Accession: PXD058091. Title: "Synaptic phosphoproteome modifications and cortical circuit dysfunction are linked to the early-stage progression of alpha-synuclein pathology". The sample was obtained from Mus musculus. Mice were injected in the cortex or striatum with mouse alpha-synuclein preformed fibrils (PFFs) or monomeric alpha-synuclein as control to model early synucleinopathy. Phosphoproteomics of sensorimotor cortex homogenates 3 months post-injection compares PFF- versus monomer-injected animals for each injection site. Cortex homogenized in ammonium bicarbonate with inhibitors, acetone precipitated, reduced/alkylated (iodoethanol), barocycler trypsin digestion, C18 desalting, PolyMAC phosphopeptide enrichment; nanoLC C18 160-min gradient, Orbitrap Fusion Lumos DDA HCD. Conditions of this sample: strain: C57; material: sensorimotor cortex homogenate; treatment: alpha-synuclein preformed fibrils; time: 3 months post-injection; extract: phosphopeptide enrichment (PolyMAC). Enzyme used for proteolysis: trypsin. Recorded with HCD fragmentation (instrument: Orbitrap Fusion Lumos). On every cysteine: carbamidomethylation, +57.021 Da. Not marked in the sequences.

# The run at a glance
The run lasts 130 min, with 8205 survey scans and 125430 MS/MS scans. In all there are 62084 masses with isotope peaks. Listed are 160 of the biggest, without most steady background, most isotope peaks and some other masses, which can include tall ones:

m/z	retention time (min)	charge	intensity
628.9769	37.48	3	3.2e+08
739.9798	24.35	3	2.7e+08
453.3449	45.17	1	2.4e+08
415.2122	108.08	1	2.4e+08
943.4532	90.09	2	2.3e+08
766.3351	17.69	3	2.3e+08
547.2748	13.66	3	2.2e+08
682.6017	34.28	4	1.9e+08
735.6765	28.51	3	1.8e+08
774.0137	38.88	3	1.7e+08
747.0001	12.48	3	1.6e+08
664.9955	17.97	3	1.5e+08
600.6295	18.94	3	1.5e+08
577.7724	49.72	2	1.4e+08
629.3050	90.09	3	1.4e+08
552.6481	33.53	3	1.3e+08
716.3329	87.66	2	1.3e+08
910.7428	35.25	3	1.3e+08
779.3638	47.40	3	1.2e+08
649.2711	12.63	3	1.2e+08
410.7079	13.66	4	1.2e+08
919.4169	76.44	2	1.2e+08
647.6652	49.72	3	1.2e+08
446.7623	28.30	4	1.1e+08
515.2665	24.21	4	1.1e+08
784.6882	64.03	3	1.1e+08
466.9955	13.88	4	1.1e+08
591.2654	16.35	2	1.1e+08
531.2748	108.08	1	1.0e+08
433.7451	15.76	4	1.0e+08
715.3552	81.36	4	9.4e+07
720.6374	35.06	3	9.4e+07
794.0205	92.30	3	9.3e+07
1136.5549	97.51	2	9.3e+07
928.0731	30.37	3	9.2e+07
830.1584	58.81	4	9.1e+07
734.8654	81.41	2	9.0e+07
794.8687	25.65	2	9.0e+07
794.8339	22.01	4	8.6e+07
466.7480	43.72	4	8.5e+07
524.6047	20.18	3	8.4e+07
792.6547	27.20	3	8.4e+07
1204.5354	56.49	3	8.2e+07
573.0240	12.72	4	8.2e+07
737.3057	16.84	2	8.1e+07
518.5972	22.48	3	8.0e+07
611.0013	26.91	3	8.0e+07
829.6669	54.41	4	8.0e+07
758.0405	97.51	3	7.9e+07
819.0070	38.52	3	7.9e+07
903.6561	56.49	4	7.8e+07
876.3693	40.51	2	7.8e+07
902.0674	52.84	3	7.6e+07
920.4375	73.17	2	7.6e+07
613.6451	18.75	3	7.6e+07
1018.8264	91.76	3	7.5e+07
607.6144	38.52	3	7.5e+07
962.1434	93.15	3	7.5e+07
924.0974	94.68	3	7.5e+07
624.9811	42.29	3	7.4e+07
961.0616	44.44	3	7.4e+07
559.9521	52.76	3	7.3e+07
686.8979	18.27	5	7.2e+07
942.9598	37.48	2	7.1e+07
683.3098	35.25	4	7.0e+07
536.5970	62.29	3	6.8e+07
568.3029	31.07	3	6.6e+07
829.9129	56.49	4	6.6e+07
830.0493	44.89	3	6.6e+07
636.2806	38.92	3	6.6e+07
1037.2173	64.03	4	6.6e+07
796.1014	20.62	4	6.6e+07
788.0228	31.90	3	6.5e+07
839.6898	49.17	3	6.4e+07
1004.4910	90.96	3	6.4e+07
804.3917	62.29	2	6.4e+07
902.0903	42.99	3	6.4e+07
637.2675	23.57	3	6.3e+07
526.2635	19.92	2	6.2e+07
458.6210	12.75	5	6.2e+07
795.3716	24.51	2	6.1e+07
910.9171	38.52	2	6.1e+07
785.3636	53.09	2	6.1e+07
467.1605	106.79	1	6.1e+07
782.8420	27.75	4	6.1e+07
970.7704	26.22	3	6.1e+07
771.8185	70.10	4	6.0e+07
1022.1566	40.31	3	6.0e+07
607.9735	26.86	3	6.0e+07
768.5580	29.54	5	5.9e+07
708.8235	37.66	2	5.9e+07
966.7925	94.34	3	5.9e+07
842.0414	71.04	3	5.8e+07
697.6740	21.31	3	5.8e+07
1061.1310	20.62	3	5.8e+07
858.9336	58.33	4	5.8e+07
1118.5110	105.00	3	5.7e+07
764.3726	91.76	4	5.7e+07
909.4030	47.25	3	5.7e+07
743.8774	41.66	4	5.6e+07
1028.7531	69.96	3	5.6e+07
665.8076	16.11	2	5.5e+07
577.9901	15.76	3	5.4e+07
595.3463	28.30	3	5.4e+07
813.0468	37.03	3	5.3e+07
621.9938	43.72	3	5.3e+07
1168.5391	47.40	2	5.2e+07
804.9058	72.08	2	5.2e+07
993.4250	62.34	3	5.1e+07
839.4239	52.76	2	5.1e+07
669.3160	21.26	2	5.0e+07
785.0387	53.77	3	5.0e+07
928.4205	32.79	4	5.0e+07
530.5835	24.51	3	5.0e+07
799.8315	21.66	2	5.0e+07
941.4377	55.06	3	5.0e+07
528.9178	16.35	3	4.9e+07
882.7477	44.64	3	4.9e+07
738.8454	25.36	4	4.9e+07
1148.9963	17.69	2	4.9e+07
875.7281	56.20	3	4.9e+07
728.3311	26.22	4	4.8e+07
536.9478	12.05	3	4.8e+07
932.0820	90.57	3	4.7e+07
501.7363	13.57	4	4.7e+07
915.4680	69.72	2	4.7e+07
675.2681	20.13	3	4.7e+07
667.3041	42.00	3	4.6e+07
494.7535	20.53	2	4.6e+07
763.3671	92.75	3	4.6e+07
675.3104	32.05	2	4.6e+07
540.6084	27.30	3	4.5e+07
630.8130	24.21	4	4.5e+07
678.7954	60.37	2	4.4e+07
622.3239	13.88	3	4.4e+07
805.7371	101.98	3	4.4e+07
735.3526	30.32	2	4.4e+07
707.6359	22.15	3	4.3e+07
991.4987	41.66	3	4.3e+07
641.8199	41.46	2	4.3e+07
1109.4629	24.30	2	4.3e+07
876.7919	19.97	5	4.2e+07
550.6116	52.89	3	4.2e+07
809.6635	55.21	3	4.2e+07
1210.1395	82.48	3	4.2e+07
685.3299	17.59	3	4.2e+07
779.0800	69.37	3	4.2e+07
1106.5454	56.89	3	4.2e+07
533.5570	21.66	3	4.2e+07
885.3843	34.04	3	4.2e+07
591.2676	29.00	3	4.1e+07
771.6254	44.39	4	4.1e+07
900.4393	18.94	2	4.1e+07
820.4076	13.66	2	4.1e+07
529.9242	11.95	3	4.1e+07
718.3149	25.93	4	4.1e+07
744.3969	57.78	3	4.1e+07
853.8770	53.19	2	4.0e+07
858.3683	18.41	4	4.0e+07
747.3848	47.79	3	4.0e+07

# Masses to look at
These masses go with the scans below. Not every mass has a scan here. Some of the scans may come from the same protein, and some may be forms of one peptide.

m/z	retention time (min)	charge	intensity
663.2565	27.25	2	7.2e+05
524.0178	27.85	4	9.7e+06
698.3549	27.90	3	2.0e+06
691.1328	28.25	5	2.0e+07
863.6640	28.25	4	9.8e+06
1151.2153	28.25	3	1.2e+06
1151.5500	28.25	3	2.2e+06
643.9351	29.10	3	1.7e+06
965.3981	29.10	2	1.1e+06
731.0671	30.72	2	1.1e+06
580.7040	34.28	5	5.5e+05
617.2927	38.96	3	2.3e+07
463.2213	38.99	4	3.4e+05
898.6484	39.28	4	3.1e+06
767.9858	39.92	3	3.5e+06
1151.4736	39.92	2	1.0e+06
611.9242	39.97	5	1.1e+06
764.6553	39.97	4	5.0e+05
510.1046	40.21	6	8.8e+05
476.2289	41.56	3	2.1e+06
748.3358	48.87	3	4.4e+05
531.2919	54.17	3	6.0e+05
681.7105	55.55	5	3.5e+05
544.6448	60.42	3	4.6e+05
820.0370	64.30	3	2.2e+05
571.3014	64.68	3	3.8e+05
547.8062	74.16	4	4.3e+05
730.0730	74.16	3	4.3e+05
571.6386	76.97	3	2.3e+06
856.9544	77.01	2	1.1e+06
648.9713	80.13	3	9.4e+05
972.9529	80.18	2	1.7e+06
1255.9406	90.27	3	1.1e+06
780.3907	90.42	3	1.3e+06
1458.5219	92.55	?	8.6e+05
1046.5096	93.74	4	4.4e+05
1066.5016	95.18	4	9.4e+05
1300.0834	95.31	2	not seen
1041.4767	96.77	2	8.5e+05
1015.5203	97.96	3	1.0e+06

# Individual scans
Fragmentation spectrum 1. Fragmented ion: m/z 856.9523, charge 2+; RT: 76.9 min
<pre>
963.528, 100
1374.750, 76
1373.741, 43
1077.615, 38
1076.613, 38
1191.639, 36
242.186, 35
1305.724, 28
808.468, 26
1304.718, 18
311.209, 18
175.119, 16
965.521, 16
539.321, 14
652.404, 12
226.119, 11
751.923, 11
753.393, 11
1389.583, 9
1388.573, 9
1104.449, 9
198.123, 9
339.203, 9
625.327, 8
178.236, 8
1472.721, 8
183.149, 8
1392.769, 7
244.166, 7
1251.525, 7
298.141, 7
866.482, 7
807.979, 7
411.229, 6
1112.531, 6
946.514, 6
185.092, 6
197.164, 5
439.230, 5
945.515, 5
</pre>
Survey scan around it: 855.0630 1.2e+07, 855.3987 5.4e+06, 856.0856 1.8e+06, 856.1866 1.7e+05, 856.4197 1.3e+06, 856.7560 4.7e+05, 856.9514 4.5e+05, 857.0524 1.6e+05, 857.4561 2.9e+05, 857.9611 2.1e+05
What it could be:
1. IKS[Phospho]IDLPIQSSLYR (prob. 0.99)
Peaks accounted for:
175.119: y1
625.327: y5
753.393: y6
866.482: y7
963.528: y8
1076.613: y9
1191.639: y10
1304.718: y11
242.186: b2
945.515: y8-H2O
946.514: y8-NH3
1373.741: y12-H3PO4
311.209: b3-H3PO4
539.321: b5-H3PO4
652.404: b6-H3PO4
1077.615: b10-H3PO4
807.979: precursor-H3PO4^2+
339.203: int(PIQ)
1305.724: y11 M+1

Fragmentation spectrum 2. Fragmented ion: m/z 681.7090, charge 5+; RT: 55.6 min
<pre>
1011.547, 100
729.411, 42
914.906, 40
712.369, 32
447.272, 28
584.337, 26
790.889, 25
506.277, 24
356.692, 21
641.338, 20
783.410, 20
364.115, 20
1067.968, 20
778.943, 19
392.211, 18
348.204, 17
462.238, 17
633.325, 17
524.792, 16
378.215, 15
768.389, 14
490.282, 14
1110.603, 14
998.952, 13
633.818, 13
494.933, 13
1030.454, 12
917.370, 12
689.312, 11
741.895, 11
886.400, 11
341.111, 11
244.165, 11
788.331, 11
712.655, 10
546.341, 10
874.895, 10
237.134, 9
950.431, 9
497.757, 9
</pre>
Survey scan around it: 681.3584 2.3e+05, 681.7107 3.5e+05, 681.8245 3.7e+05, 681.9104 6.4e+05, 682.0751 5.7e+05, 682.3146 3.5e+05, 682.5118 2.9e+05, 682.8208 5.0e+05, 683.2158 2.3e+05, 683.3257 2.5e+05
What it could be:
1. RPAASSAAAAS[Phospho]AAASSPAGGGGEAQELLEHCGVCR (prob. 0.80)
2. RPAASSAAAASAAASS[Phospho]PAGGGGEAQELLEHCGVCR (prob. 0.10)
Peaks accounted for, assuming the first:
788.331: y6
917.370: y7
1030.454: y8
886.400: y16^2+
914.906: y17^2+
950.431: y18^2+
998.952: y19^2+
641.338: b7
712.369: b8
356.692: b8^2+
783.410: b9
392.211: b9^2+
237.134: b2-NH3
462.238: b11-H3PO4^2+
497.757: b12-H3PO4^2+
768.389: b19-H3PO4^2+

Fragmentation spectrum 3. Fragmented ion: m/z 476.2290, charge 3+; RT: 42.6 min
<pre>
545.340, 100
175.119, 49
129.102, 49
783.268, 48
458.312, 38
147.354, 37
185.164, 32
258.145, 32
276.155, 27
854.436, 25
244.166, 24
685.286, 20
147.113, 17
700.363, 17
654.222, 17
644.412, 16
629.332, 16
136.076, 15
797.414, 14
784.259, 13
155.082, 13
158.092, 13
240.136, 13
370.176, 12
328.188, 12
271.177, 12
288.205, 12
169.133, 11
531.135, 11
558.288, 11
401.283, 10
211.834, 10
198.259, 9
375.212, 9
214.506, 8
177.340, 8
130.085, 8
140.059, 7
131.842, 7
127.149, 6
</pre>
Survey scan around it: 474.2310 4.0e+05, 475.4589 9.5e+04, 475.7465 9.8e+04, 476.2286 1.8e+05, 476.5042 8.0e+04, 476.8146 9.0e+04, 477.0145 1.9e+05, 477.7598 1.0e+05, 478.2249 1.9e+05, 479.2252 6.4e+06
What it could be:
1. S[Phospho]RSGEGEVSGLLR (prob. 0.50)
2. SRS[Phospho]GEGEVSGLLR (prob. 0.45)
Peaks accounted for, assuming the first:
175.119: y1
288.205: y2
401.283: y3
458.312: y4
545.340: y5
644.412: y6
654.222: b6
783.268: b7
158.092: y1-NH3
271.177: y2-NH3
370.176: b4-H3PO4
685.286: b7-H3PO4
240.136: int(SGL-H2O)
258.145: int(SGL)

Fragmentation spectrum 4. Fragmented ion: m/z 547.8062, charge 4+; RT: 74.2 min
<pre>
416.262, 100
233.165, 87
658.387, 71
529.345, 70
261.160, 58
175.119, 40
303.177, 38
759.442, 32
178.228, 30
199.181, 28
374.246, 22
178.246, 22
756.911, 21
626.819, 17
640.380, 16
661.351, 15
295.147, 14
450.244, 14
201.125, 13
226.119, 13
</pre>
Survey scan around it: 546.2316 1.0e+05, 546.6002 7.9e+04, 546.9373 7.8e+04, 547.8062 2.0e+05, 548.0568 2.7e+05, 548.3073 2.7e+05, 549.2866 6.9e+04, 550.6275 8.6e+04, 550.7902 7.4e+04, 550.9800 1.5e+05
What it could be:
1. FLLINKKEEDQATEILQR (prob. 0.90)
Peaks accounted for:
175.119: y1
303.177: y2
416.262: y3
529.345: y4
658.387: y5
759.442: y6
261.160: b2
374.246: b3
640.380: y5-H2O
756.911: b13-H2O^2+
233.165: a2

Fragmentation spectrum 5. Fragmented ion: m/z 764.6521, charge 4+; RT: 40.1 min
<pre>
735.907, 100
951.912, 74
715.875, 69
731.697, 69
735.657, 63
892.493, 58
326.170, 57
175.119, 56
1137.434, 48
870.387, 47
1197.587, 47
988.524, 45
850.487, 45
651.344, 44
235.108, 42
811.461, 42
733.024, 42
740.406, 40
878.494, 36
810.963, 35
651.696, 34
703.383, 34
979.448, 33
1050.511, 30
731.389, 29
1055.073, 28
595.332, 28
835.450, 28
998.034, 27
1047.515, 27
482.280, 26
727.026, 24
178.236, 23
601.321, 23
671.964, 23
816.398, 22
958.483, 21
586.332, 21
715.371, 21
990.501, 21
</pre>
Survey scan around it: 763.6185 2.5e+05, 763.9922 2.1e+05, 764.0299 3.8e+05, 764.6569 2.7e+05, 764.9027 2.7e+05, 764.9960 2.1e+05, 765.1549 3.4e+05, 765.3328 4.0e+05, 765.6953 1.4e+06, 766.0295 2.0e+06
What it could be:
1. RAHSAQIAKPIRPGHYPASS[Phospho]PTAVHAVR (prob. 0.60)
2. RAHSAQIAKPIRPGHYPAS[Phospho]SPTAVHAVR (prob. 0.20)
3. RAHSAQIAKPIRPGHY[Phospho]PASSPTAVHAVR (prob. 0.10)
Peaks accounted for, assuming the first:
175.119: y1
482.280: y4
850.487: y8
326.170: b6^2+
835.450: b8
810.963: b15^2+
892.493: b16^2+
595.332: b16^3+
998.034: y19-H3PO4^2+
811.461: b15^2+ M+1

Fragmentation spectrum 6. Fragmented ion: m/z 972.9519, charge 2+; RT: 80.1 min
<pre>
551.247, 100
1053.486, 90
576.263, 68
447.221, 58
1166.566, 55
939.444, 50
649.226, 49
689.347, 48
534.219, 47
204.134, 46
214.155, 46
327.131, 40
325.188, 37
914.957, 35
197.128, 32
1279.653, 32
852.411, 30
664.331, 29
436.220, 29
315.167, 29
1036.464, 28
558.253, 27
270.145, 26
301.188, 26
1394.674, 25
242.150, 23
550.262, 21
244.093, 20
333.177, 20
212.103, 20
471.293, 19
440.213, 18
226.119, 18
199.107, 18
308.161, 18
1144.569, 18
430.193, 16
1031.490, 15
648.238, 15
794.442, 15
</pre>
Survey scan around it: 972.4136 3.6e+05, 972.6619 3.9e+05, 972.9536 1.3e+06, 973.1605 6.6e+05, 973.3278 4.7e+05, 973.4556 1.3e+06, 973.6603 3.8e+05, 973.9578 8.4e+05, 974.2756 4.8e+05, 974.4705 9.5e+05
What it could be:
1. QLT[Phospho]QDLLNSYIENEGK (prob. 0.99)
Peaks accounted for:
204.134: y2
333.177: y3
447.221: y4
576.263: y5
689.347: y6
852.411: y7
939.444: y8
1053.486: y9
1166.566: y10
1279.653: y11
1394.674: y12
242.150: b2
315.167: y3-H2O
430.193: y4-NH3
558.253: y5-H2O
1036.464: y9-NH3
325.188: b3-H3PO4
648.238: b5-H2O
649.226: b5-NH3
794.442: b7-H3PO4
214.155: a2
244.093: int(QD)

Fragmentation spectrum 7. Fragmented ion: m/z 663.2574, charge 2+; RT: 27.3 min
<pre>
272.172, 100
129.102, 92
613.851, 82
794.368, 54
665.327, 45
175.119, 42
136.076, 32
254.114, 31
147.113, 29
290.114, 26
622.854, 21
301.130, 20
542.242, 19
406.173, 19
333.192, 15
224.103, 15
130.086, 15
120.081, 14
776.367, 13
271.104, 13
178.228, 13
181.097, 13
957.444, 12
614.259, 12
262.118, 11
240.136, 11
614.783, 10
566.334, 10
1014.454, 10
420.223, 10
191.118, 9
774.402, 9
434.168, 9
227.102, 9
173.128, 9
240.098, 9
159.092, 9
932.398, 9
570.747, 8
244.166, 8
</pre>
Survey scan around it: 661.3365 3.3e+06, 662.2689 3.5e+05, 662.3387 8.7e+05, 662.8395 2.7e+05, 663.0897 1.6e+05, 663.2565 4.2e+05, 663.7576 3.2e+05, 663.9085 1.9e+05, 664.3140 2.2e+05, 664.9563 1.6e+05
What it could be:
1. SGS[Phospho]GYEGSTSWK (prob. 0.98)
Peaks accounted for:
147.113: y1
333.192: y2
420.223: y3
665.327: y6
794.368: y7
1014.454: y9
129.102: y1-H2O
130.086: y1-NH3
542.242: y10-H3PO4^2+
570.747: y11-H3PO4^2+
271.104: b4-H3PO4
434.168: b5-H3PO4
136.076: imm. Y
159.092: imm. W

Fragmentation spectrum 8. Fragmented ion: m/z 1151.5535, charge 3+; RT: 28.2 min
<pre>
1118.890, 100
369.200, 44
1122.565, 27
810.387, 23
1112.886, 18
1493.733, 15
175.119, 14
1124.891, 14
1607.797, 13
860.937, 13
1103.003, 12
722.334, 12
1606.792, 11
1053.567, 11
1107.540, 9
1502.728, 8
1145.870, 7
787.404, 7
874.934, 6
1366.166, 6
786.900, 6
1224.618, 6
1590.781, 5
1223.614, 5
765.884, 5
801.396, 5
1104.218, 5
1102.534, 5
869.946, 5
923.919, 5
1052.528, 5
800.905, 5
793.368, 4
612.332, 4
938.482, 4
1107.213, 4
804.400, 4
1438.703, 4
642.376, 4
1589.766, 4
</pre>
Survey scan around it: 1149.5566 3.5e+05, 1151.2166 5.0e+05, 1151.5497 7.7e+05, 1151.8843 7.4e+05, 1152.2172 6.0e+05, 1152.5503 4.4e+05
What it could be:
1. RRSLEPS[Phospho]EN[Deamidated]VHGAGGAFPASQTPSKPASADGHR (prob. 0.80)
2. RRS[Phospho]LEPSENVHGAGGAFPASQTPSKPASADGHR picked at isotope +1 (prob. 0.05)
Peaks accounted for, assuming the first:
175.119: y1
369.200: y3
810.387: y8
938.482: y9
1122.565: y11
1223.614: y12
1438.703: y14
1606.792: y16
1102.534: y23^2+
923.919: b17^2+
1589.766: y16-NH3
801.396: b16-H3PO4^2+
874.934: b17-H3PO4^2+
1493.733: b30-H3PO4^2+
1118.890: precursor-H3PO4^3+
1145.870: precursor-NH3^3+
1224.618: y12 M+1
1590.781: y16-NH3 M+1
1607.797: y16 M+1

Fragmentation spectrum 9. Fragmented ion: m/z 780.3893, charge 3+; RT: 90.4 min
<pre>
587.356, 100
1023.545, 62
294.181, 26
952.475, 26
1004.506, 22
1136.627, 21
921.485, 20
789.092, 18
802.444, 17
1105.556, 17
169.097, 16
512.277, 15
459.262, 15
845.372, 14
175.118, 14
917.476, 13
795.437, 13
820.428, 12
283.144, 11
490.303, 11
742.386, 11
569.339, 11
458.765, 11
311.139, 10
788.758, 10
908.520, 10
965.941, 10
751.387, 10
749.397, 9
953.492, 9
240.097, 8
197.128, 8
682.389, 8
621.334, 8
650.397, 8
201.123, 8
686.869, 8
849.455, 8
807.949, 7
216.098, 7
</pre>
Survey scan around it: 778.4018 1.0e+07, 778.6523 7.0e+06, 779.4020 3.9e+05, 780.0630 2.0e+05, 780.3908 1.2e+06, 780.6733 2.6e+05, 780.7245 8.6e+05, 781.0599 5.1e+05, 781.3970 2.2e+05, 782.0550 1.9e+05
What it could be:
1. VS[Phospho]LERLDLDLTSDSQPPVFK (prob. 0.99)
Peaks accounted for:
294.181: y2
197.128: y3^2+
490.303: y4
587.356: y5
802.444: y7
917.476: y8
1004.506: y9
1105.556: y10
169.097: b2-H3PO4
795.437: b7-H3PO4
908.520: b8-H3PO4
1023.545: b9-H3PO4
512.277: b9-H3PO4^2+
1136.627: b10-H3PO4
216.098: int(SQ)

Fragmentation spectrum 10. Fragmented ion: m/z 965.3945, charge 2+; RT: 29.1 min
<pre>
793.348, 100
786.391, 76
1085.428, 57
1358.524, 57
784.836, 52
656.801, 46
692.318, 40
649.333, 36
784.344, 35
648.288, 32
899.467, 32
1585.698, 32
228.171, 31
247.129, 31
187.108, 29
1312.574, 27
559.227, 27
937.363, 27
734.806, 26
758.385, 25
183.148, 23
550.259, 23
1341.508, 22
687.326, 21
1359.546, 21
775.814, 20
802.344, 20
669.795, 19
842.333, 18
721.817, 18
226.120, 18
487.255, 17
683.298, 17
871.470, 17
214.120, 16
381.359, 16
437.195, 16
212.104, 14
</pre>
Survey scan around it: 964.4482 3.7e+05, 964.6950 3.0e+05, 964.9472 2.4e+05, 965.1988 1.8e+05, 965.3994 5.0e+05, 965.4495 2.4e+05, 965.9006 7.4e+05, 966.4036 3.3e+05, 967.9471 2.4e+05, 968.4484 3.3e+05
What it could be:
1. VKGSNYHLS[Phospho]DNDASDVE (prob. 0.99)
Peaks accounted for:
247.129: y2
228.171: b2
649.333: b6
786.391: b7
899.467: b8
784.836: b14^2+
842.333: b15^2+
656.801: b12-H3PO4^2+
692.318: b13-H3PO4^2+
775.814: b14-H2O^2+
1585.698: b15-H3PO4
793.348: b15-H3PO4^2+

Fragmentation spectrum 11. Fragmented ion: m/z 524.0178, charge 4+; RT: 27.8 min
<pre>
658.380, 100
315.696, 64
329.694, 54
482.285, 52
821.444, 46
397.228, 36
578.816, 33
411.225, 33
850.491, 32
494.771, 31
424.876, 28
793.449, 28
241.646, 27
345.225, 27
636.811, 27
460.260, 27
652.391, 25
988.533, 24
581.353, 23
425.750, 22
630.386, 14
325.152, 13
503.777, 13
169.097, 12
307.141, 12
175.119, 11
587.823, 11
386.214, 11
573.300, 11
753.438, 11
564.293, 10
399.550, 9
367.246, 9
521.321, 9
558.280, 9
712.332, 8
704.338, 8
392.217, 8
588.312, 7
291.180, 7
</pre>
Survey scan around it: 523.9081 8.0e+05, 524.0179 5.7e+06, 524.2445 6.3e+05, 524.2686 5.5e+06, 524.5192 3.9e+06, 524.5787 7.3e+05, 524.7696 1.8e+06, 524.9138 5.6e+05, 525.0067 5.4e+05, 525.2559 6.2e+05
What it could be:
1. PIRPGHYPASS[Phospho]PTAVHAVR (prob. 0.95)
Peaks accounted for:
175.119: y1
345.225: y3
482.285: y4
241.646: y4^2+
581.353: y5
291.180: y5^2+
652.391: y6
753.438: y7
850.491: y8
425.750: y8^2+
636.811: y12^2+
424.876: y12^3+
367.246: b3
521.321: b5
658.380: b6
329.694: b6^2+
821.444: b7
411.225: b7^2+
460.260: y9-H3PO4^2+
503.777: y10-H3PO4^2+
587.823: y12-H3PO4^2+
573.300: b11-H3PO4^2+
712.332: b13-H2O^2+
630.386: a6
793.449: a7
169.097: int(PA)

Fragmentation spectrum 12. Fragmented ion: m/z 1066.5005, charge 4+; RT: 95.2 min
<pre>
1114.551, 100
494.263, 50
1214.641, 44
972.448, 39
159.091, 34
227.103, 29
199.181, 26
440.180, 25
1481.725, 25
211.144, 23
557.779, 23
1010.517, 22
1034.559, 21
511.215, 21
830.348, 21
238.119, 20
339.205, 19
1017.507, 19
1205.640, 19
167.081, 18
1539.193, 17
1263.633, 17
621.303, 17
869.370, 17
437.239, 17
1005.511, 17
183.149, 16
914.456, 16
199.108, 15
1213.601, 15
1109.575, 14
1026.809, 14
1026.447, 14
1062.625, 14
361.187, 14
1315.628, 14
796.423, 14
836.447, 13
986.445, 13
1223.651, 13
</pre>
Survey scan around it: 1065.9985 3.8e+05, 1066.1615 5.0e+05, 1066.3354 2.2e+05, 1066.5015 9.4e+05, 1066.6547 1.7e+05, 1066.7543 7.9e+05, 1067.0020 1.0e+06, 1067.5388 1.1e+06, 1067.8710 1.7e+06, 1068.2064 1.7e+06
What it could be:
1. LLPEPLQASLWS[Phospho]PSAVCGMTTPPTS[Phospho]PGNVPADLSHPYSK (prob. 0.35)
2. LLPEPLQASLWSPS[Phospho]AVCGMTTPPTS[Phospho]PGNVPADLSHPYSK (prob. 0.10)
Peaks accounted for, assuming the first:
199.108: y3^2+
494.263: y4
1017.507: y9
1114.551: y10
557.779: y10^2+
1213.601: y11
1481.725: y14
972.448: y18^2+
1062.625: b10
199.181: a2
339.205: int(PLQ)
437.239: int(LPEP)
621.303: int(PADLSH)
159.091: imm. W

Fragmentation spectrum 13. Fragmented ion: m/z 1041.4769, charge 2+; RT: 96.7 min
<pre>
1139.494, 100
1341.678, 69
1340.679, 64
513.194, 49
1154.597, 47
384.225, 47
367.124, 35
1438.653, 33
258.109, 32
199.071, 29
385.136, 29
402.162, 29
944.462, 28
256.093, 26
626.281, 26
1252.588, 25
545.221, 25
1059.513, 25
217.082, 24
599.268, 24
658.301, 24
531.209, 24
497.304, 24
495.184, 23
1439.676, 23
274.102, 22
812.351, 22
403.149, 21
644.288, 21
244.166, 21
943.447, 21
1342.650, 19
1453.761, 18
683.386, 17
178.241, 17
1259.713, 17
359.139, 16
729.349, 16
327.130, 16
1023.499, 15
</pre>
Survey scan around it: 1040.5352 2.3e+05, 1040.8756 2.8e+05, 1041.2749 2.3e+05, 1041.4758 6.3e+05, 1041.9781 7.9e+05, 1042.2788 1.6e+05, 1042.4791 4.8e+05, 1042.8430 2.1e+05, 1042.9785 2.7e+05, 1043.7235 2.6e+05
What it could be:
1. EGSEQIWLPTCWLAS[Phospho]PK (prob. 0.98)
Peaks accounted for:
244.166: y2
1139.494: y9
1252.588: y10
1438.653: y11
274.102: b3
403.149: b4
531.209: b5
644.288: b6
943.447: b8
384.225: y4-H3PO4
497.304: y5-H3PO4
683.386: y6-H3PO4
944.462: y8-H3PO4
1154.597: y10-H3PO4
1340.679: y11-H3PO4
1453.761: y12-H3PO4
256.093: b3-H2O
385.136: b4-H2O
513.194: b5-H2O
626.281: b6-H2O
812.351: b7-H2O
199.071: int(SE-H2O)
217.082: int(SE)
258.109: int(EQ)
359.139: int(PTC)
402.162: int(GSEQ)
545.221: int(PTCW)
658.301: int(PTCWL)
1341.678: y11-H3PO4 M+1

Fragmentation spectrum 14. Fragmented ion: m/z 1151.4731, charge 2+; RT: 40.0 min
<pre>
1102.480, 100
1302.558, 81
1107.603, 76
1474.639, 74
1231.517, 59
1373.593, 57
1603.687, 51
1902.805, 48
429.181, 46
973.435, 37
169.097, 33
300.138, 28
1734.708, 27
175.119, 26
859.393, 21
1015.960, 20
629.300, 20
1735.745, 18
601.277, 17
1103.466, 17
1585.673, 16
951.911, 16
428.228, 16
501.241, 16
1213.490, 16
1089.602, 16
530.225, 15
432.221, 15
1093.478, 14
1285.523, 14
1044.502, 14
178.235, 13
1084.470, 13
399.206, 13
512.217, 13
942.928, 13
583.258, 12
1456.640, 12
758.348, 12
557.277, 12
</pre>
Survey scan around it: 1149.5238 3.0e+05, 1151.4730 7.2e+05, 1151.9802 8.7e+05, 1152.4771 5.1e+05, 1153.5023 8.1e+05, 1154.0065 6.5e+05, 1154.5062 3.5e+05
What it could be:
1. [Acetyl]-MKPAMETAAEENTEQS[Phospho]QER (prob. 0.98)
Peaks accounted for:
175.119: y1
432.221: y3
399.206: b3
601.277: b5
973.435: b9
1102.480: b10
1231.517: b11
501.241: y4-H3PO4
629.300: y5-H3PO4
758.348: y6-H3PO4
859.393: y7-H3PO4
1302.558: y11-H3PO4
1373.593: y12-H3PO4
1474.639: y13-H3PO4
1603.687: y14-H3PO4
1734.708: y15-H3PO4
1902.805: y17-H3PO4
951.911: y17-H3PO4^2+
1015.960: y18-H3PO4^2+
583.258: b5-H2O
1084.470: b10-H2O
1213.490: b11-H2O
169.097: int(PA)
428.228: int(KPAM)
530.225: int(PAMET)

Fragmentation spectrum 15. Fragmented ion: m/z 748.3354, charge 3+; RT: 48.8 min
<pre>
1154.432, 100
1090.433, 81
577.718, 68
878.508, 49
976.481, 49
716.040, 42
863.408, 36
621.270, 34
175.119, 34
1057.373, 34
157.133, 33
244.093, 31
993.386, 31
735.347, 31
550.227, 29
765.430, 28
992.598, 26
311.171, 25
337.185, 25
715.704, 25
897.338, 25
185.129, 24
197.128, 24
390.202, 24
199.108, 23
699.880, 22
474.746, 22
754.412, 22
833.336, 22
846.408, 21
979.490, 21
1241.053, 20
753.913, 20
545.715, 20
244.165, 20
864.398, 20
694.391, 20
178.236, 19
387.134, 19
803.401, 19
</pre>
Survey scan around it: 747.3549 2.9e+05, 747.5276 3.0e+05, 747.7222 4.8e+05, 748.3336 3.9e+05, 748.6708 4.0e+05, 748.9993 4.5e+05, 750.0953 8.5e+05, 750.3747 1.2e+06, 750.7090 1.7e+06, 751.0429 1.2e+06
What it could be:
1. ALGS[Phospho]PTKQLLPCEM[Oxidation]ACNEK (prob. 0.95)
Peaks accounted for:
390.202: y3
550.227: y4
621.270: y5
897.338: y7
1057.373: y8
1154.432: y9
577.718: y9^2+
185.129: b2
735.347: b7
863.408: b8
976.481: b9
1090.433: y9-CH4SO
311.171: b4-H3PO4
765.430: b8-H3PO4
878.508: b9-H3PO4
157.133: a2
199.108: int(PT)
244.093: int(NE)
387.134: int(PCE)

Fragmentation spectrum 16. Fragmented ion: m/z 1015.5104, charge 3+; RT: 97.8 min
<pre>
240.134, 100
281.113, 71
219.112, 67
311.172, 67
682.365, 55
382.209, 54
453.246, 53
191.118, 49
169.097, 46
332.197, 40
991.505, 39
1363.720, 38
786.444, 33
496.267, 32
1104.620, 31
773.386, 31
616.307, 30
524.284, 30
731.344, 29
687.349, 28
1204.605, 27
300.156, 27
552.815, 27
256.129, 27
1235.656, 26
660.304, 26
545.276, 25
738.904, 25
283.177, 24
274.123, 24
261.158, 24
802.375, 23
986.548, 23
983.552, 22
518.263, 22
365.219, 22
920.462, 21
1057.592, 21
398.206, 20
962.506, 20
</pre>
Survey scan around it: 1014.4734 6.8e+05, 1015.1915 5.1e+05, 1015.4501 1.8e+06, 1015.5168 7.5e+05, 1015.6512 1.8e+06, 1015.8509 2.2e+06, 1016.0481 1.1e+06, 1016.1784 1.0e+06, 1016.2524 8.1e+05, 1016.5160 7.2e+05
What it could be:
1. ICKPLHELIMQLLEET[Phospho]PEEKQTTIA (prob. 0.55)
2. ICKPLHELIMQLLEETPEEKQT[Phospho]TIA (prob. 0.20)
3. ICKPLHELIMQLLEETPEEKQTT[Phospho]IA (prob. 0.15)
Peaks accounted for, assuming the first:
274.123: b2
496.267: b8^2+
1104.620: b9
552.815: b9^2+
1235.656: b10
1363.720: b11
682.365: b11^2+
738.904: b12^2+
786.444: b13-H2O^2+

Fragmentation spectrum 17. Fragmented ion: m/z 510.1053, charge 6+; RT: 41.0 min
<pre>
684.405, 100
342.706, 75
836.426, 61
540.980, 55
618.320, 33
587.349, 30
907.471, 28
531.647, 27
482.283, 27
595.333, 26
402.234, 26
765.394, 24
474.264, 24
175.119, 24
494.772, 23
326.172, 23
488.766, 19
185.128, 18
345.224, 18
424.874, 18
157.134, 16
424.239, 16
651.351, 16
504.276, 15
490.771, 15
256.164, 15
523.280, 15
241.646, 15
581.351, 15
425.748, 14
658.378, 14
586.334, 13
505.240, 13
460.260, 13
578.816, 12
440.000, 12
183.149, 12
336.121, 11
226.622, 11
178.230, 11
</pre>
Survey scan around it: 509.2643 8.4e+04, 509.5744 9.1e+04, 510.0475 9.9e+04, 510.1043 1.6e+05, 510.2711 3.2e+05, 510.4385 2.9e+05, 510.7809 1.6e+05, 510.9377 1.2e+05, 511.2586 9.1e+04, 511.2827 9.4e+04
Compared with scan 11, the neutral mass is about 962.55 Da heavier. The peaks in common include that scan's y1, y3, y4, y4^2+, y5 and y8^2+.
What it could be:
1. RAHSAQIAKPIRPGHY[Phospho]PASSPTAVHAVR (prob. 0.55)
2. RAHSAQIAKPIRPGHYPASS[Phospho]PTAVHAVR (prob. 0.35)
Peaks accounted for, assuming the first:
175.119: y1
345.224: y3
482.283: y4
241.646: y4^2+
581.351: y5
425.748: y8^2+
226.622: b4^2+
523.280: b5
326.172: b6^2+
587.349: b11^2+
540.980: b15^3+
460.260: y9-H2O^2+
658.378: int(PIRPGH)

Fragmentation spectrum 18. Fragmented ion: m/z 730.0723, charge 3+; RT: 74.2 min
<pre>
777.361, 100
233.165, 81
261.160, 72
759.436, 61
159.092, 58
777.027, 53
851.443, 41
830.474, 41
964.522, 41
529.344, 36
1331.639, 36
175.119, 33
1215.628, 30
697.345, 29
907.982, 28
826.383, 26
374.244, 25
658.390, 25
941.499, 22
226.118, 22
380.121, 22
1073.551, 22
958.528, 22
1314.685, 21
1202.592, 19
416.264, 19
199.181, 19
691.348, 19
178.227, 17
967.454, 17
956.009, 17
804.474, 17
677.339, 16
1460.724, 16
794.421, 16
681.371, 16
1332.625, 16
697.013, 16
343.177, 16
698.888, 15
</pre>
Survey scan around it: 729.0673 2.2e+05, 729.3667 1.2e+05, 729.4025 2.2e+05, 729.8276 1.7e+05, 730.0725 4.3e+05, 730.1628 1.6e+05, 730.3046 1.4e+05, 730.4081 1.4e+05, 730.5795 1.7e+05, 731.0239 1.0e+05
Same neutral mass as scan 4, in a different charge state and at about the same time. Shared peaks include that scan's b2, b3, y1, y3, y4, y5 and y6.
What it could be:
1. FLLINKKEEDQATEILQR (prob. 0.99)
Peaks accounted for:
175.119: y1
416.264: y3
529.344: y4
658.390: y5
759.436: y6
830.474: y7
958.528: y8
1073.551: y9
1202.592: y10
1331.639: y11
794.421: y13^2+
851.443: y14^2+
907.982: y15^2+
964.522: y16^2+
261.160: b2
374.244: b3
941.499: y8-NH3
956.009: y16-NH3^2+
233.165: a2

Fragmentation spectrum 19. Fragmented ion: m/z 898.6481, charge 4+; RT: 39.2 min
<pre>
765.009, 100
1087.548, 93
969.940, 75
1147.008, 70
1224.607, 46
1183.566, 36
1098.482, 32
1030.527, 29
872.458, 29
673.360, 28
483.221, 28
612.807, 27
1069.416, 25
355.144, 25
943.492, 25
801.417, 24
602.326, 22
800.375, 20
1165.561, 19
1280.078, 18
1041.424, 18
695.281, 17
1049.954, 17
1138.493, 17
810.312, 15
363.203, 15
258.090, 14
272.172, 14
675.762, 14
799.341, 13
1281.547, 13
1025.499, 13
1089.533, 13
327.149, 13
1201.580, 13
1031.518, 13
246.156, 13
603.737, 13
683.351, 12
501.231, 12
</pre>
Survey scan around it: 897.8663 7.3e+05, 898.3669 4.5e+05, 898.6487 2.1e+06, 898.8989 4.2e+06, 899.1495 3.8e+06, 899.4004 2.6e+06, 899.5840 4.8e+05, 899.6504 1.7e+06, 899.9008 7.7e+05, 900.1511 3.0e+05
What it could be:
1. GTPSGTPATS[Phospho]PPPAPPCPQDDCVHGSAAQASATAPR (prob. 0.70)
2. GTPSGTPAT[Phospho]SPPPAPPCPQDDCVHGSAAQASATAPR (prob. 0.10)
Peaks accounted for, assuming the first:
272.172: y2
602.326: y6
673.360: y7
801.417: y8
872.458: y9
943.492: y10
1030.527: y11
1087.548: y12
1224.607: y13
612.807: y13^2+
969.940: y19^2+
1049.954: y20^2+
1098.482: y21^2+
1147.008: y22^2+
765.009: y22^3+
501.231: b6
1138.493: y22-NH3^2+
483.221: b6-H2O
1201.580: b14-H3PO4
258.090: int(PC)
355.144: int(PPC)
363.203: int(PPPA)
695.281: int(PPCPQD)

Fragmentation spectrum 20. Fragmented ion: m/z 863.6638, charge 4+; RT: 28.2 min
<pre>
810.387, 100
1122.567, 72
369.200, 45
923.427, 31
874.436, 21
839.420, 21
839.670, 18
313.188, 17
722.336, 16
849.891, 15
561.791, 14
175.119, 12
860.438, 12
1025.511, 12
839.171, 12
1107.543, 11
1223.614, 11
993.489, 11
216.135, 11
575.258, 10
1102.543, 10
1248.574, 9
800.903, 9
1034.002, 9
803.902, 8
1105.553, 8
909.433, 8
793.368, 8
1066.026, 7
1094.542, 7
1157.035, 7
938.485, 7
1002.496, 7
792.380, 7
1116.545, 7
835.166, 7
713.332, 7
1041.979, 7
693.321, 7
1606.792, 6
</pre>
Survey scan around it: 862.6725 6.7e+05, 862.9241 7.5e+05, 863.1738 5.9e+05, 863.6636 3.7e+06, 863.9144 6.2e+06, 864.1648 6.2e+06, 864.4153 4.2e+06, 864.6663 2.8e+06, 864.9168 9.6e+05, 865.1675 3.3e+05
What it could be:
1. RRS[Phospho]LEPSENVHGAGGAFPASQTPSKPASADGHR (prob. 0.85)
Peaks accounted for:
175.119: y1
369.200: y3
713.332: y7
810.387: y8
938.485: y9
1025.511: y10
1122.567: y11
561.791: y11^2+
1223.614: y12
1606.792: y16
803.902: y16^2+
1034.002: y22^2+
1102.543: y23^2+
722.336: b5
575.258: b9^2+
1248.574: b10
693.321: b11^2+
849.891: b16^2+
923.427: b17^2+
792.380: y8-H2O
793.368: y8-NH3
800.903: b16-H3PO4^2+
874.436: b17-H3PO4^2+
1041.979: b20-H2O^2+
1066.026: b21-H3PO4^2+
1116.545: b22-H3PO4^2+
1157.035: b22-NH3^2+
839.171: precursor-H3PO4^4+
216.135: int(SK)
313.188: int(PSK)
839.420: precursor-H3PO4^4+ M+1
839.670: precursor-H3PO4^4+ M+2

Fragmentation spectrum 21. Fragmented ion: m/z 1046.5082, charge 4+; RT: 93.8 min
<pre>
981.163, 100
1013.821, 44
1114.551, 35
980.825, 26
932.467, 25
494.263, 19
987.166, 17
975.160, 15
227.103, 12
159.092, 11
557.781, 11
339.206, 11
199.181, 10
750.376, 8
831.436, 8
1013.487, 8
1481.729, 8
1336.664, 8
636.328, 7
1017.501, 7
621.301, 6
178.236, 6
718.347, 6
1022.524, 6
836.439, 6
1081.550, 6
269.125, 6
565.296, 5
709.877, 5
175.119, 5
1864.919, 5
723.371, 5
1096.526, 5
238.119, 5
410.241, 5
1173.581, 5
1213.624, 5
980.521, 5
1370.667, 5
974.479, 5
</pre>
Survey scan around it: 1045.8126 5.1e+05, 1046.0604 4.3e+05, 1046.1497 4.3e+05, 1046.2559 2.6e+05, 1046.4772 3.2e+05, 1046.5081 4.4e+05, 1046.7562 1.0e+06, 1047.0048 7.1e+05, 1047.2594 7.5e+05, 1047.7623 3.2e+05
What it could be:
1. LLPEPLQASLWS[Phospho]PSAVCGMTTPPTSPGNVPADLSHPYSK (prob. 0.30)
2. LLPEPLQASLWSPSAVCGMTT[Phospho]PPTSPGNVPADLSHPYSK (prob. 0.10)
3. LLPEPLQAS[Phospho]LWSPSAVCGMTTPPTSPGNVPADLSHPYSK (prob. 0.05)
4. LLPEPLQASLWSPS[Phospho]AVCGMTTPPTSPGNVPADLSHPYSK (prob. 0.05)
Peaks accounted for, assuming the first:
494.263: y4
718.347: y6
831.436: y7
1017.501: y9
1114.551: y10
557.781: y10^2+
1213.624: y11
1481.729: y14
932.467: y18^2+
974.479: y19-NH3^2+
199.181: a2
269.125: int(PGN)
339.206: int(PLQ)
410.241: int(PLQA)
565.296: int(PEPLQ)
621.301: int(PADLSH)
159.092: imm. W

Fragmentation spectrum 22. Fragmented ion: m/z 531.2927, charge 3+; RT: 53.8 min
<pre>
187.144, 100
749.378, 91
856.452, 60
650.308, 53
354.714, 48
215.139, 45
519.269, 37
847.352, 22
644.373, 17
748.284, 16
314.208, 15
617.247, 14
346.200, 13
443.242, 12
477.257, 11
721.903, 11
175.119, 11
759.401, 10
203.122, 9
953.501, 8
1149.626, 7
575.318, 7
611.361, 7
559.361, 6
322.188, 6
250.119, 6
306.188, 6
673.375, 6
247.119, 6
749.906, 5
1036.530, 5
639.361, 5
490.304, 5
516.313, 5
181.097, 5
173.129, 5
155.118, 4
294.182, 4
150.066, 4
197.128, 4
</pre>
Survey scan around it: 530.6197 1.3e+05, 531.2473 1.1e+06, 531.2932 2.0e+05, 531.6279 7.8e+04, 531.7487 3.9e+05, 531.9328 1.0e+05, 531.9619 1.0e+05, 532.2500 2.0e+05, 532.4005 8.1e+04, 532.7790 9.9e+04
What it could be:
1. TLLDLNMKM[Oxidation]QQLK (prob. 0.20)
2. TLLDLNM[Oxidation]KMQQLK (prob. 0.15)
Peaks accounted for, assuming the first:
516.313: y4
1036.530: y8
1149.626: y9
575.318: y9^2+
215.139: b2
443.242: b4
197.128: b2-H2O
187.144: a2

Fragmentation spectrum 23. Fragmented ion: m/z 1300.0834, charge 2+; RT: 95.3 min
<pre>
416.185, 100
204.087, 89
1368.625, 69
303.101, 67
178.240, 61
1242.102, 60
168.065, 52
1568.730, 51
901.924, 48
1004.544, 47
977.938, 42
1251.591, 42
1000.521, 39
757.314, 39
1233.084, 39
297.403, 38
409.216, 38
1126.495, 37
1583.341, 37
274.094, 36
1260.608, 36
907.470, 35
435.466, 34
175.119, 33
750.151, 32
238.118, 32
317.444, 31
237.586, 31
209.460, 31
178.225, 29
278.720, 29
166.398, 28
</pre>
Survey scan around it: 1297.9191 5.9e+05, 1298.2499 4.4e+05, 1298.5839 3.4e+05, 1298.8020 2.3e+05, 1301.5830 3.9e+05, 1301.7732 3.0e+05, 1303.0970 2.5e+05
What it could be:
1. [Acetyl]-MELLST[Phospho]PHSIEINNITCDSFR (prob. 0.60)
2. [Acetyl]-MELLS[Phospho]TPHSIEINNITCDSFR (prob. 0.30)
Peaks accounted for, assuming the first:
175.119: y1
409.216: y3
1126.495: y9
1368.625: y11
1568.730: y13
901.924: y15^2+
303.101: b2
416.185: b3

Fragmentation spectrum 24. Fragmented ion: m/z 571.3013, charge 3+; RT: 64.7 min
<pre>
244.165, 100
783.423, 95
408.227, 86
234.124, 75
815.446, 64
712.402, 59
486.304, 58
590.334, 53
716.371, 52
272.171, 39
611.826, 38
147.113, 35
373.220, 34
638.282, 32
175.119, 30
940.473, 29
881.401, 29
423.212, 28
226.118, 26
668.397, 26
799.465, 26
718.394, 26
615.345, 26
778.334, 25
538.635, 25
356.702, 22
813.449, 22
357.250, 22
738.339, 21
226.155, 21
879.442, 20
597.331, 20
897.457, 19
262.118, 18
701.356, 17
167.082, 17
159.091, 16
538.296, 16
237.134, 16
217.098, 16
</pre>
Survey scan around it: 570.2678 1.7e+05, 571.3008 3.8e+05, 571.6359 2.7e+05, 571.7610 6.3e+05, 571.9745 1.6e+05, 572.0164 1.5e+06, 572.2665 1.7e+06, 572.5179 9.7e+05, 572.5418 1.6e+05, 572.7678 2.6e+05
What it could be:
1. KLT[Phospho]PITYPQGLAMAK (prob. 0.85)
2. KLTPITY[Phospho]PQGLAMAK (prob. 0.05)
Peaks accounted for, assuming the first:
147.113: y1
590.334: y6
718.394: y7
815.446: y8
408.227: y8^2+
897.457: b7
716.371: b6-H2O
799.465: b7-H3PO4
879.442: b7-H2O

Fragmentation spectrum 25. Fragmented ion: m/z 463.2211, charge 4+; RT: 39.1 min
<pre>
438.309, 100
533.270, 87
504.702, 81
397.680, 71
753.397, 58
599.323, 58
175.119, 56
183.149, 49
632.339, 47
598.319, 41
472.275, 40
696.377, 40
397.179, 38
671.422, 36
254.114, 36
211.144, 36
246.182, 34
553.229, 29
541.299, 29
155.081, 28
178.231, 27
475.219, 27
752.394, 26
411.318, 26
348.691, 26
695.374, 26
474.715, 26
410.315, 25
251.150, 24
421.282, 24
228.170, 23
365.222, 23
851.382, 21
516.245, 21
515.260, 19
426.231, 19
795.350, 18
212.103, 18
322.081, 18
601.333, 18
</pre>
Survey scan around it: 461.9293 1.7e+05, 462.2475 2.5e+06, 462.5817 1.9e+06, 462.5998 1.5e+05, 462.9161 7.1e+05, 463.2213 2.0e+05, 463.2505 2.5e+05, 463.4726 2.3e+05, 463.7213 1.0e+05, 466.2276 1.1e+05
What it could be:
1. LHGRS[Phospho]FDDPIVQTER (prob. 0.99)
Peaks accounted for:
175.119: y1
533.270: y4
632.339: y5
251.150: b2
504.702: b8^2+
553.229: b9^2+
516.245: b13^3+
515.260: y4-H2O

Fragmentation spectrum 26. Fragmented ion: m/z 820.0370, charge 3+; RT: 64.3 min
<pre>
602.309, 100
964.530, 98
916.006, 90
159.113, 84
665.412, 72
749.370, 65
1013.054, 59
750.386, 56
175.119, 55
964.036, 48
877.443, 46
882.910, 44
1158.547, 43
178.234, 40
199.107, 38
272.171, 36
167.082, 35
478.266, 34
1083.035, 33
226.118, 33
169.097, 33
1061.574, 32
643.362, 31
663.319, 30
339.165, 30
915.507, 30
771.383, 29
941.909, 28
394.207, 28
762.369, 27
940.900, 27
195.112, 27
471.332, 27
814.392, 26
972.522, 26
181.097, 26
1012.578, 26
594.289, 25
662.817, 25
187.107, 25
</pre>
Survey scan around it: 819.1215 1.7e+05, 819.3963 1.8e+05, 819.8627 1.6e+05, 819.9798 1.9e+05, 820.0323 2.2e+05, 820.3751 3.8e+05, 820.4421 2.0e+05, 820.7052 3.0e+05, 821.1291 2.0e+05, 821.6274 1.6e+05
What it could be:
1. SVCT[Phospho]LQITDTTGSHQFPAMQR (prob. 0.25)
2. SVCTLQIT[Phospho]DTTGSHQFPAMQR (prob. 0.25)
3. SVCTLQITDT[Phospho]TGSHQFPAMQR (prob. 0.15)
4. SVCTLQITDTT[Phospho]GSHQFPAMQR (prob. 0.15)
Peaks accounted for, assuming the first:
175.119: y1
602.309: y5
749.370: y6
877.443: y7
1158.547: y10
187.107: b2
169.097: b2-H2O
159.113: a2

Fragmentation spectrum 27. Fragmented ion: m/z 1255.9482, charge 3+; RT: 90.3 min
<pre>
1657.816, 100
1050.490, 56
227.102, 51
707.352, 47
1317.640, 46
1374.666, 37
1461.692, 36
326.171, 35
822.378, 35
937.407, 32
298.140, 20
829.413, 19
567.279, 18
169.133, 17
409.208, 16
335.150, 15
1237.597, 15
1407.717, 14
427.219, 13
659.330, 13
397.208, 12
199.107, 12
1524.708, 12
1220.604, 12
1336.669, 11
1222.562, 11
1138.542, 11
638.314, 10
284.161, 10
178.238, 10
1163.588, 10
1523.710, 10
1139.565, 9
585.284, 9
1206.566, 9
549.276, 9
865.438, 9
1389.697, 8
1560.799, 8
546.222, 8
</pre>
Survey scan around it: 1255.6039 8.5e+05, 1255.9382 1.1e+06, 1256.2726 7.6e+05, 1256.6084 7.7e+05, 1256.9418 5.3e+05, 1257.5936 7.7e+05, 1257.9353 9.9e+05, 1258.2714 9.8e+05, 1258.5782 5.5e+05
What it could be:
1. LAS[Phospho]PSGSTSSGLEVVAPEVTSAPVSGPGILDDSATICR picked at isotope +1 (prob. 0.35)
2. LASPS[Phospho]GSTSSGLEVVAPEVTSAPVSGPGILDDSATICR picked at isotope +1 (prob. 0.10)
3. LASPSGS[Phospho]TSSGLEVVAPEVTSAPVSGPGILDDSATICR picked at isotope +1 (prob. 0.10)
4. LASPSGSTS[Phospho]SGLEVVAPEVTSAPVSGPGILDDSATICR picked at isotope +1 (prob. 0.10)
Peaks accounted for, assuming the first:
335.150: y2
549.276: y4
707.352: y6
822.378: y7
937.407: y8
1050.490: y9
1163.588: y10
1220.604: y11
1317.640: y12
659.330: y12^2+
1374.666: y13
1461.692: y14
1560.799: y15
1657.816: y16
829.413: y16^2+
1523.710: b16
199.107: int(PE-CO)
227.102: int(PE)
284.161: int(PVS)
298.140: int(APE)
326.171: int(PEV)
397.208: int(VAPE)
427.219: int(PEVT)
1524.708: b16 M+1

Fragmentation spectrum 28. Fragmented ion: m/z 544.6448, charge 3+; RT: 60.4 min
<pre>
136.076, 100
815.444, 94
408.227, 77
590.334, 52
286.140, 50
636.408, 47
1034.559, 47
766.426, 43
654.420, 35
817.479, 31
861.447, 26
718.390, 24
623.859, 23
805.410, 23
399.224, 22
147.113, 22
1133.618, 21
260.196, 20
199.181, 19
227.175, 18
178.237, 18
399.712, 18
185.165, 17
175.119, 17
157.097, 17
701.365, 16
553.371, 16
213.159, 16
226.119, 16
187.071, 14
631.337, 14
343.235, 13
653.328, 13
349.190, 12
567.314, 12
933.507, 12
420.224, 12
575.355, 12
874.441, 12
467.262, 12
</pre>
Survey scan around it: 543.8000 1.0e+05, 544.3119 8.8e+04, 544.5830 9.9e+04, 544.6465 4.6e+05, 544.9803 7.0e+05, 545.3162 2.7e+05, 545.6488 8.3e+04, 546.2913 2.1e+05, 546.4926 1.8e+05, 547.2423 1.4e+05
Compared with scan 24, this peptide measures about 79.97 Da lighter. The peaks in common include that scan's y1, y6, y7, y8 and y8^2+. Shifted by that mass: that scan's b7 to 817.479.
What it could be:
1. KLTPITYPQGLAMAK (prob. 0.99)
Peaks accounted for:
147.113: y1
349.190: y3
420.224: y4
590.334: y6
718.390: y7
815.444: y8
408.227: y8^2+
343.235: b3
553.371: b5
654.420: b6
817.479: b7
701.365: y7-NH3
399.712: y8-NH3^2+
636.408: b6-H2O
226.119: int(PQ)
467.262: int(PQGLA)
136.076: imm. Y

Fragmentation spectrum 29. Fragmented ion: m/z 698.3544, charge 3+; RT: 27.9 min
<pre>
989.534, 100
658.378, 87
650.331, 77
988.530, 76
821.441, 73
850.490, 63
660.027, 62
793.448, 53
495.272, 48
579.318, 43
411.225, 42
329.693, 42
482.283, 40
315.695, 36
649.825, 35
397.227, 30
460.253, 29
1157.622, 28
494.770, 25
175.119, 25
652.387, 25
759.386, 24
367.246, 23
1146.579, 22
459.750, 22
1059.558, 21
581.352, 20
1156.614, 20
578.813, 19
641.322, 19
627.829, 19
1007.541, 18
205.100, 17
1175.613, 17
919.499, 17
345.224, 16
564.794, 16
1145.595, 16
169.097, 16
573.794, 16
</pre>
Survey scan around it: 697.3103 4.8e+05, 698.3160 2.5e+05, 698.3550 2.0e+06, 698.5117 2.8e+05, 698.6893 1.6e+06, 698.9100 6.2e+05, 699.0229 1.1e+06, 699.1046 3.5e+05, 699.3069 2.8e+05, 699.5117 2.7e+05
Same neutral mass as scan 11, at another charge and at about the same time. Shared peaks include that scan's b7, b7^2+, y1, y3, y4, y5, y6 and y8.
What it could be:
1. PIRPGHYPASS[Phospho]PTAVHAVR (prob. 0.95)
Peaks accounted for:
175.119: y1
345.224: y3
482.283: y4
581.352: y5
652.387: y6
850.490: y8
367.246: b3
658.378: b6
329.693: b6^2+
821.441: b7
411.225: b7^2+
459.750: b8^2+
989.534: b9
495.272: b9^2+
1145.595: b11-H3PO4
793.448: a7
169.097: int(PA)

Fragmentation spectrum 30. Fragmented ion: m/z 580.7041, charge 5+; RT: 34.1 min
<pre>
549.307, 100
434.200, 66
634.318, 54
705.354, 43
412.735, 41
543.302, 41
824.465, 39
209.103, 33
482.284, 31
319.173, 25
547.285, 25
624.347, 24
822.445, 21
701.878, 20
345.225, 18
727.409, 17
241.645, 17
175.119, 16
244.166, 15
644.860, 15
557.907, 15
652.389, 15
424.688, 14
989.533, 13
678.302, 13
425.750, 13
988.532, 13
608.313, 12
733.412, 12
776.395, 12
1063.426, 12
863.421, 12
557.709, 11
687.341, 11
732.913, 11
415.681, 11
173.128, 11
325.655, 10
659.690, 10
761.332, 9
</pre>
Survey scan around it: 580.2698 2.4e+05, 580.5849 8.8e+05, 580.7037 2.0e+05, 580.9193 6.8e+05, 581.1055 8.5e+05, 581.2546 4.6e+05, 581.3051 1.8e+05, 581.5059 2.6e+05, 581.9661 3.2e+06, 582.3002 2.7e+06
Compared with scan 11, this peptide measures about 806.44 Da heavier. Recurring here: that scan's y1, y3, y4, y4^2+, y6 and y8^2+. Shifted by that mass, divided by the ion's charge: that scan's b6^2+ to 732.913 (b14^2+ here).
What it could be:
1. AHSAQIAKPIRPGHY[Phospho]PASSPTAVHAVR (prob. 0.70)
2. AHSAQIAKPIRPGHYPASS[Phospho]PTAVHAVR (prob. 0.15)
Peaks accounted for, assuming the first:
175.119: y1
345.225: y3
482.284: y4
241.645: y4^2+
652.389: y6
425.750: y8^2+
209.103: b2
608.313: b6
732.913: b14^2+
733.412: b14^2+ M+1

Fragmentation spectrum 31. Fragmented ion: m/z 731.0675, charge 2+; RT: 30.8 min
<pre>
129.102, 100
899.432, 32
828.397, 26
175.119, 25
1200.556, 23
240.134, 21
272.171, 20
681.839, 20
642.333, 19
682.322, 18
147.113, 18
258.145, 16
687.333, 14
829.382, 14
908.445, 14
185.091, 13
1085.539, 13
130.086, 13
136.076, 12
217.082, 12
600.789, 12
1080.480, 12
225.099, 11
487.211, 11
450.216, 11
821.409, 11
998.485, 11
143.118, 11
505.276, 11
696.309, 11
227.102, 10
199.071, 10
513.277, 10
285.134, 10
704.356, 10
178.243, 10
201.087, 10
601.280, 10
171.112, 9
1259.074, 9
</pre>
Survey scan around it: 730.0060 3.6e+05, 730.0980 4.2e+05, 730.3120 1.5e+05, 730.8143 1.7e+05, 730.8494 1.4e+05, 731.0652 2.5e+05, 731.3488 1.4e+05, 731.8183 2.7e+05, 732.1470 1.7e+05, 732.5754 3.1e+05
What it could be: unknown

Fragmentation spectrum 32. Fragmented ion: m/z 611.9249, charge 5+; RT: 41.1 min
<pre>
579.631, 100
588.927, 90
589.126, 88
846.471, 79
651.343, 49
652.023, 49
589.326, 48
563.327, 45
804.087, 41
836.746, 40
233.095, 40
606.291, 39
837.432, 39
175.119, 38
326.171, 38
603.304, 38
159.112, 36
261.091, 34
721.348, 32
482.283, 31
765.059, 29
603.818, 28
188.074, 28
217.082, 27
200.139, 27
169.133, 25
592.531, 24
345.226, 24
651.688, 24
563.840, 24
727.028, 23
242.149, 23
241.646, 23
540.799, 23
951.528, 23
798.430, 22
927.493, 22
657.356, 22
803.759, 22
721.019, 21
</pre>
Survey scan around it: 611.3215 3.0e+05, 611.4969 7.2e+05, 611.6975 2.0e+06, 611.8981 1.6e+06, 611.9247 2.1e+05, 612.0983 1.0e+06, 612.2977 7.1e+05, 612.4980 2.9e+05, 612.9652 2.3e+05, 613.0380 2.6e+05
Relative to scan 11, this peptide measures about 962.55 Da heavier. Recurring here: scan 11's y1, y3, y4 and y4^2+.
What it could be:
1. RAHSAQIAKPIRPGHY[Phospho]PASSPTAVHAVR (prob. 0.55)
Peaks accounted for:
175.119: y1
345.226: y3
482.283: y4
241.646: y4^2+
651.343: b6
326.171: b6^2+

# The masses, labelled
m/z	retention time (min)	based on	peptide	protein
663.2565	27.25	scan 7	SGS[Phospho]GYEGSTSWK	Clec2l
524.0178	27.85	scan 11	PIRPGHYPASS[Phospho]PTAVHAVR	Kif5c
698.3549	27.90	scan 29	PIRPGHYPASS[Phospho]PTAVHAVR	Kif5c
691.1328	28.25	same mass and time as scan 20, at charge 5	RRS[Phospho]LEPSENVHGAGGAFPASQTPSKPASADGHR	Src
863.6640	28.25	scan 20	RRS[Phospho]LEPSENVHGAGGAFPASQTPSKPASADGHR	Src
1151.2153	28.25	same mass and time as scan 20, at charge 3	RRS[Phospho]LEPSENVHGAGGAFPASQTPSKPASADGHR	Src
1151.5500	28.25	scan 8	RRSLEPS[Phospho]EN[Deamidated]VHGAGGAFPASQTPSKPASADGHR (modification uncertain)	Src
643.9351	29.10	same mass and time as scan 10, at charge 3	VKGSNYHLS[Phospho]DNDASDVE	Slc2a13
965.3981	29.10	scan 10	VKGSNYHLS[Phospho]DNDASDVE	Slc2a13
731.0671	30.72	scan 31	unassigned	-
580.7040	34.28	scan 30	AHSAQIAKPIRPGHY[Phospho]PASSPTAVHAVR (site uncertain)	Kif5c
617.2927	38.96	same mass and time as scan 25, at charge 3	LHGRS[Phospho]FDDPIVQTER	Hspa4l
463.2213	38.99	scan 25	LHGRS[Phospho]FDDPIVQTER	Hspa4l
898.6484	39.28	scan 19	GTPSGTPATS[Phospho]PPPAPPCPQDDCVHGSAAQASATAPR (uncertain)	Tsc1, if the peptide is right
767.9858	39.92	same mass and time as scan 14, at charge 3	[Acetyl]-MKPAMETAAEENTEQS[Phospho]QER	Gpm6b
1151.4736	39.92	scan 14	[Acetyl]-MKPAMETAAEENTEQS[Phospho]QER	Gpm6b
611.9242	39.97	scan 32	RAHSAQIAKPIRPGHY[Phospho]PASSPTAVHAVR (uncertain)	Kif5c, if the peptide is right
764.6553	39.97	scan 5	RAHSAQIAKPIRPGHYPASS[Phospho]PTAVHAVR (site uncertain)	Kif5c
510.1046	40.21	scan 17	RAHSAQIAKPIRPGHY[Phospho]PASSPTAVHAVR (site uncertain)	Kif5c
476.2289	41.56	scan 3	S[Phospho]RSGEGEVSGLLR (site uncertain)	Trim28
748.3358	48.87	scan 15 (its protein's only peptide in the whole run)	ALGS[Phospho]PTKQLLPCEM[Oxidation]ACNEK	Nans (rests on one peptide)
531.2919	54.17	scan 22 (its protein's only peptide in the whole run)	TLLDLNMKM[Oxidation]QQLK (only a guess)	Aard, if the peptide is right (rests on one peptide)
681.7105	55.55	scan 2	RPAASSAAAAS[Phospho]AAASSPAGGGGEAQELLEHCGVCR (site uncertain)	Trim28
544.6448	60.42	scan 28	KLTPITYPQGLAMAK	Rac1
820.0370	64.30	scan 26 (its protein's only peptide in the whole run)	SVCT[Phospho]LQITDTTGSHQFPAMQR (only a guess)	Diras1, if the peptide is right (rests on one peptide)
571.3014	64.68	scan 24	KLT[Phospho]PITYPQGLAMAK (site uncertain)	Rac1
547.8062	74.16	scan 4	FLLINKKEEDQATEILQR	Slc2a3
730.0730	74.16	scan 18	FLLINKKEEDQATEILQR	Slc2a3
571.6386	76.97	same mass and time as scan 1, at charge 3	IKS[Phospho]IDLPIQSSLYR	Hspa4l
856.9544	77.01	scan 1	IKS[Phospho]IDLPIQSSLYR	Hspa4l
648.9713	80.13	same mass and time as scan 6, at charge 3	QLT[Phospho]QDLLNSYIENEGK	Hspa4l
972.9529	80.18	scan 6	QLT[Phospho]QDLLNSYIENEGK	Hspa4l
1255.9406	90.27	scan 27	LAS[Phospho]PSGSTSSGLEVVAPEVTSAPVSGPGILDDSATICR picked at isotope +1 (only a guess)	Trim28, if the peptide is right
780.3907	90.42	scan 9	VS[Phospho]LERLDLDLTSDSQPPVFK	Trim28
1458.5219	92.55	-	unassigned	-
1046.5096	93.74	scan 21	LLPEPLQASLWS[Phospho]PSAVCGMTTPPTSPGNVPADLSHPYSK (only a guess)	Tsc1, if the peptide is right
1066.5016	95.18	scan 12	LLPEPLQASLWS[Phospho]PSAVCGMTTPPTS[Phospho]PGNVPADLSHPYSK (only a guess)	Tsc1, if the peptide is right
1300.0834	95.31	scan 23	[Acetyl]-MELLST[Phospho]PHSIEINNITCDSFR (site uncertain)	Phyhip
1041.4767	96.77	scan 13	EGSEQIWLPTCWLAS[Phospho]PK	Ddn
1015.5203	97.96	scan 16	ICKPLHELIMQLLEET[Phospho]PEEKQTTIA (site uncertain)	Pafah1b2

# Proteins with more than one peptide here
- Scans 1, 6 and 25: 3 peptides of Heat shock 70 kDa protein 4L (Hspa4l, P48722). These scans cover residues 70-84 and 577-606 of its 838 residues.
- Scans 2, 3 and 9: 3 peptides of Transcription intermediary factor 1-beta (Trim28, Q62318). These scans cover residues 36-70, 471-483 and 488-507 of its 834 residues. Scan 27 may belong here too.
- Scans 5, 11, 17, 29 and 30: 3 peptides of Kinesin heavy chain isoform 5C (Kif5c, P28738). These scans cover residues 915-942 of its 956 residues. Scan 32 may belong here too.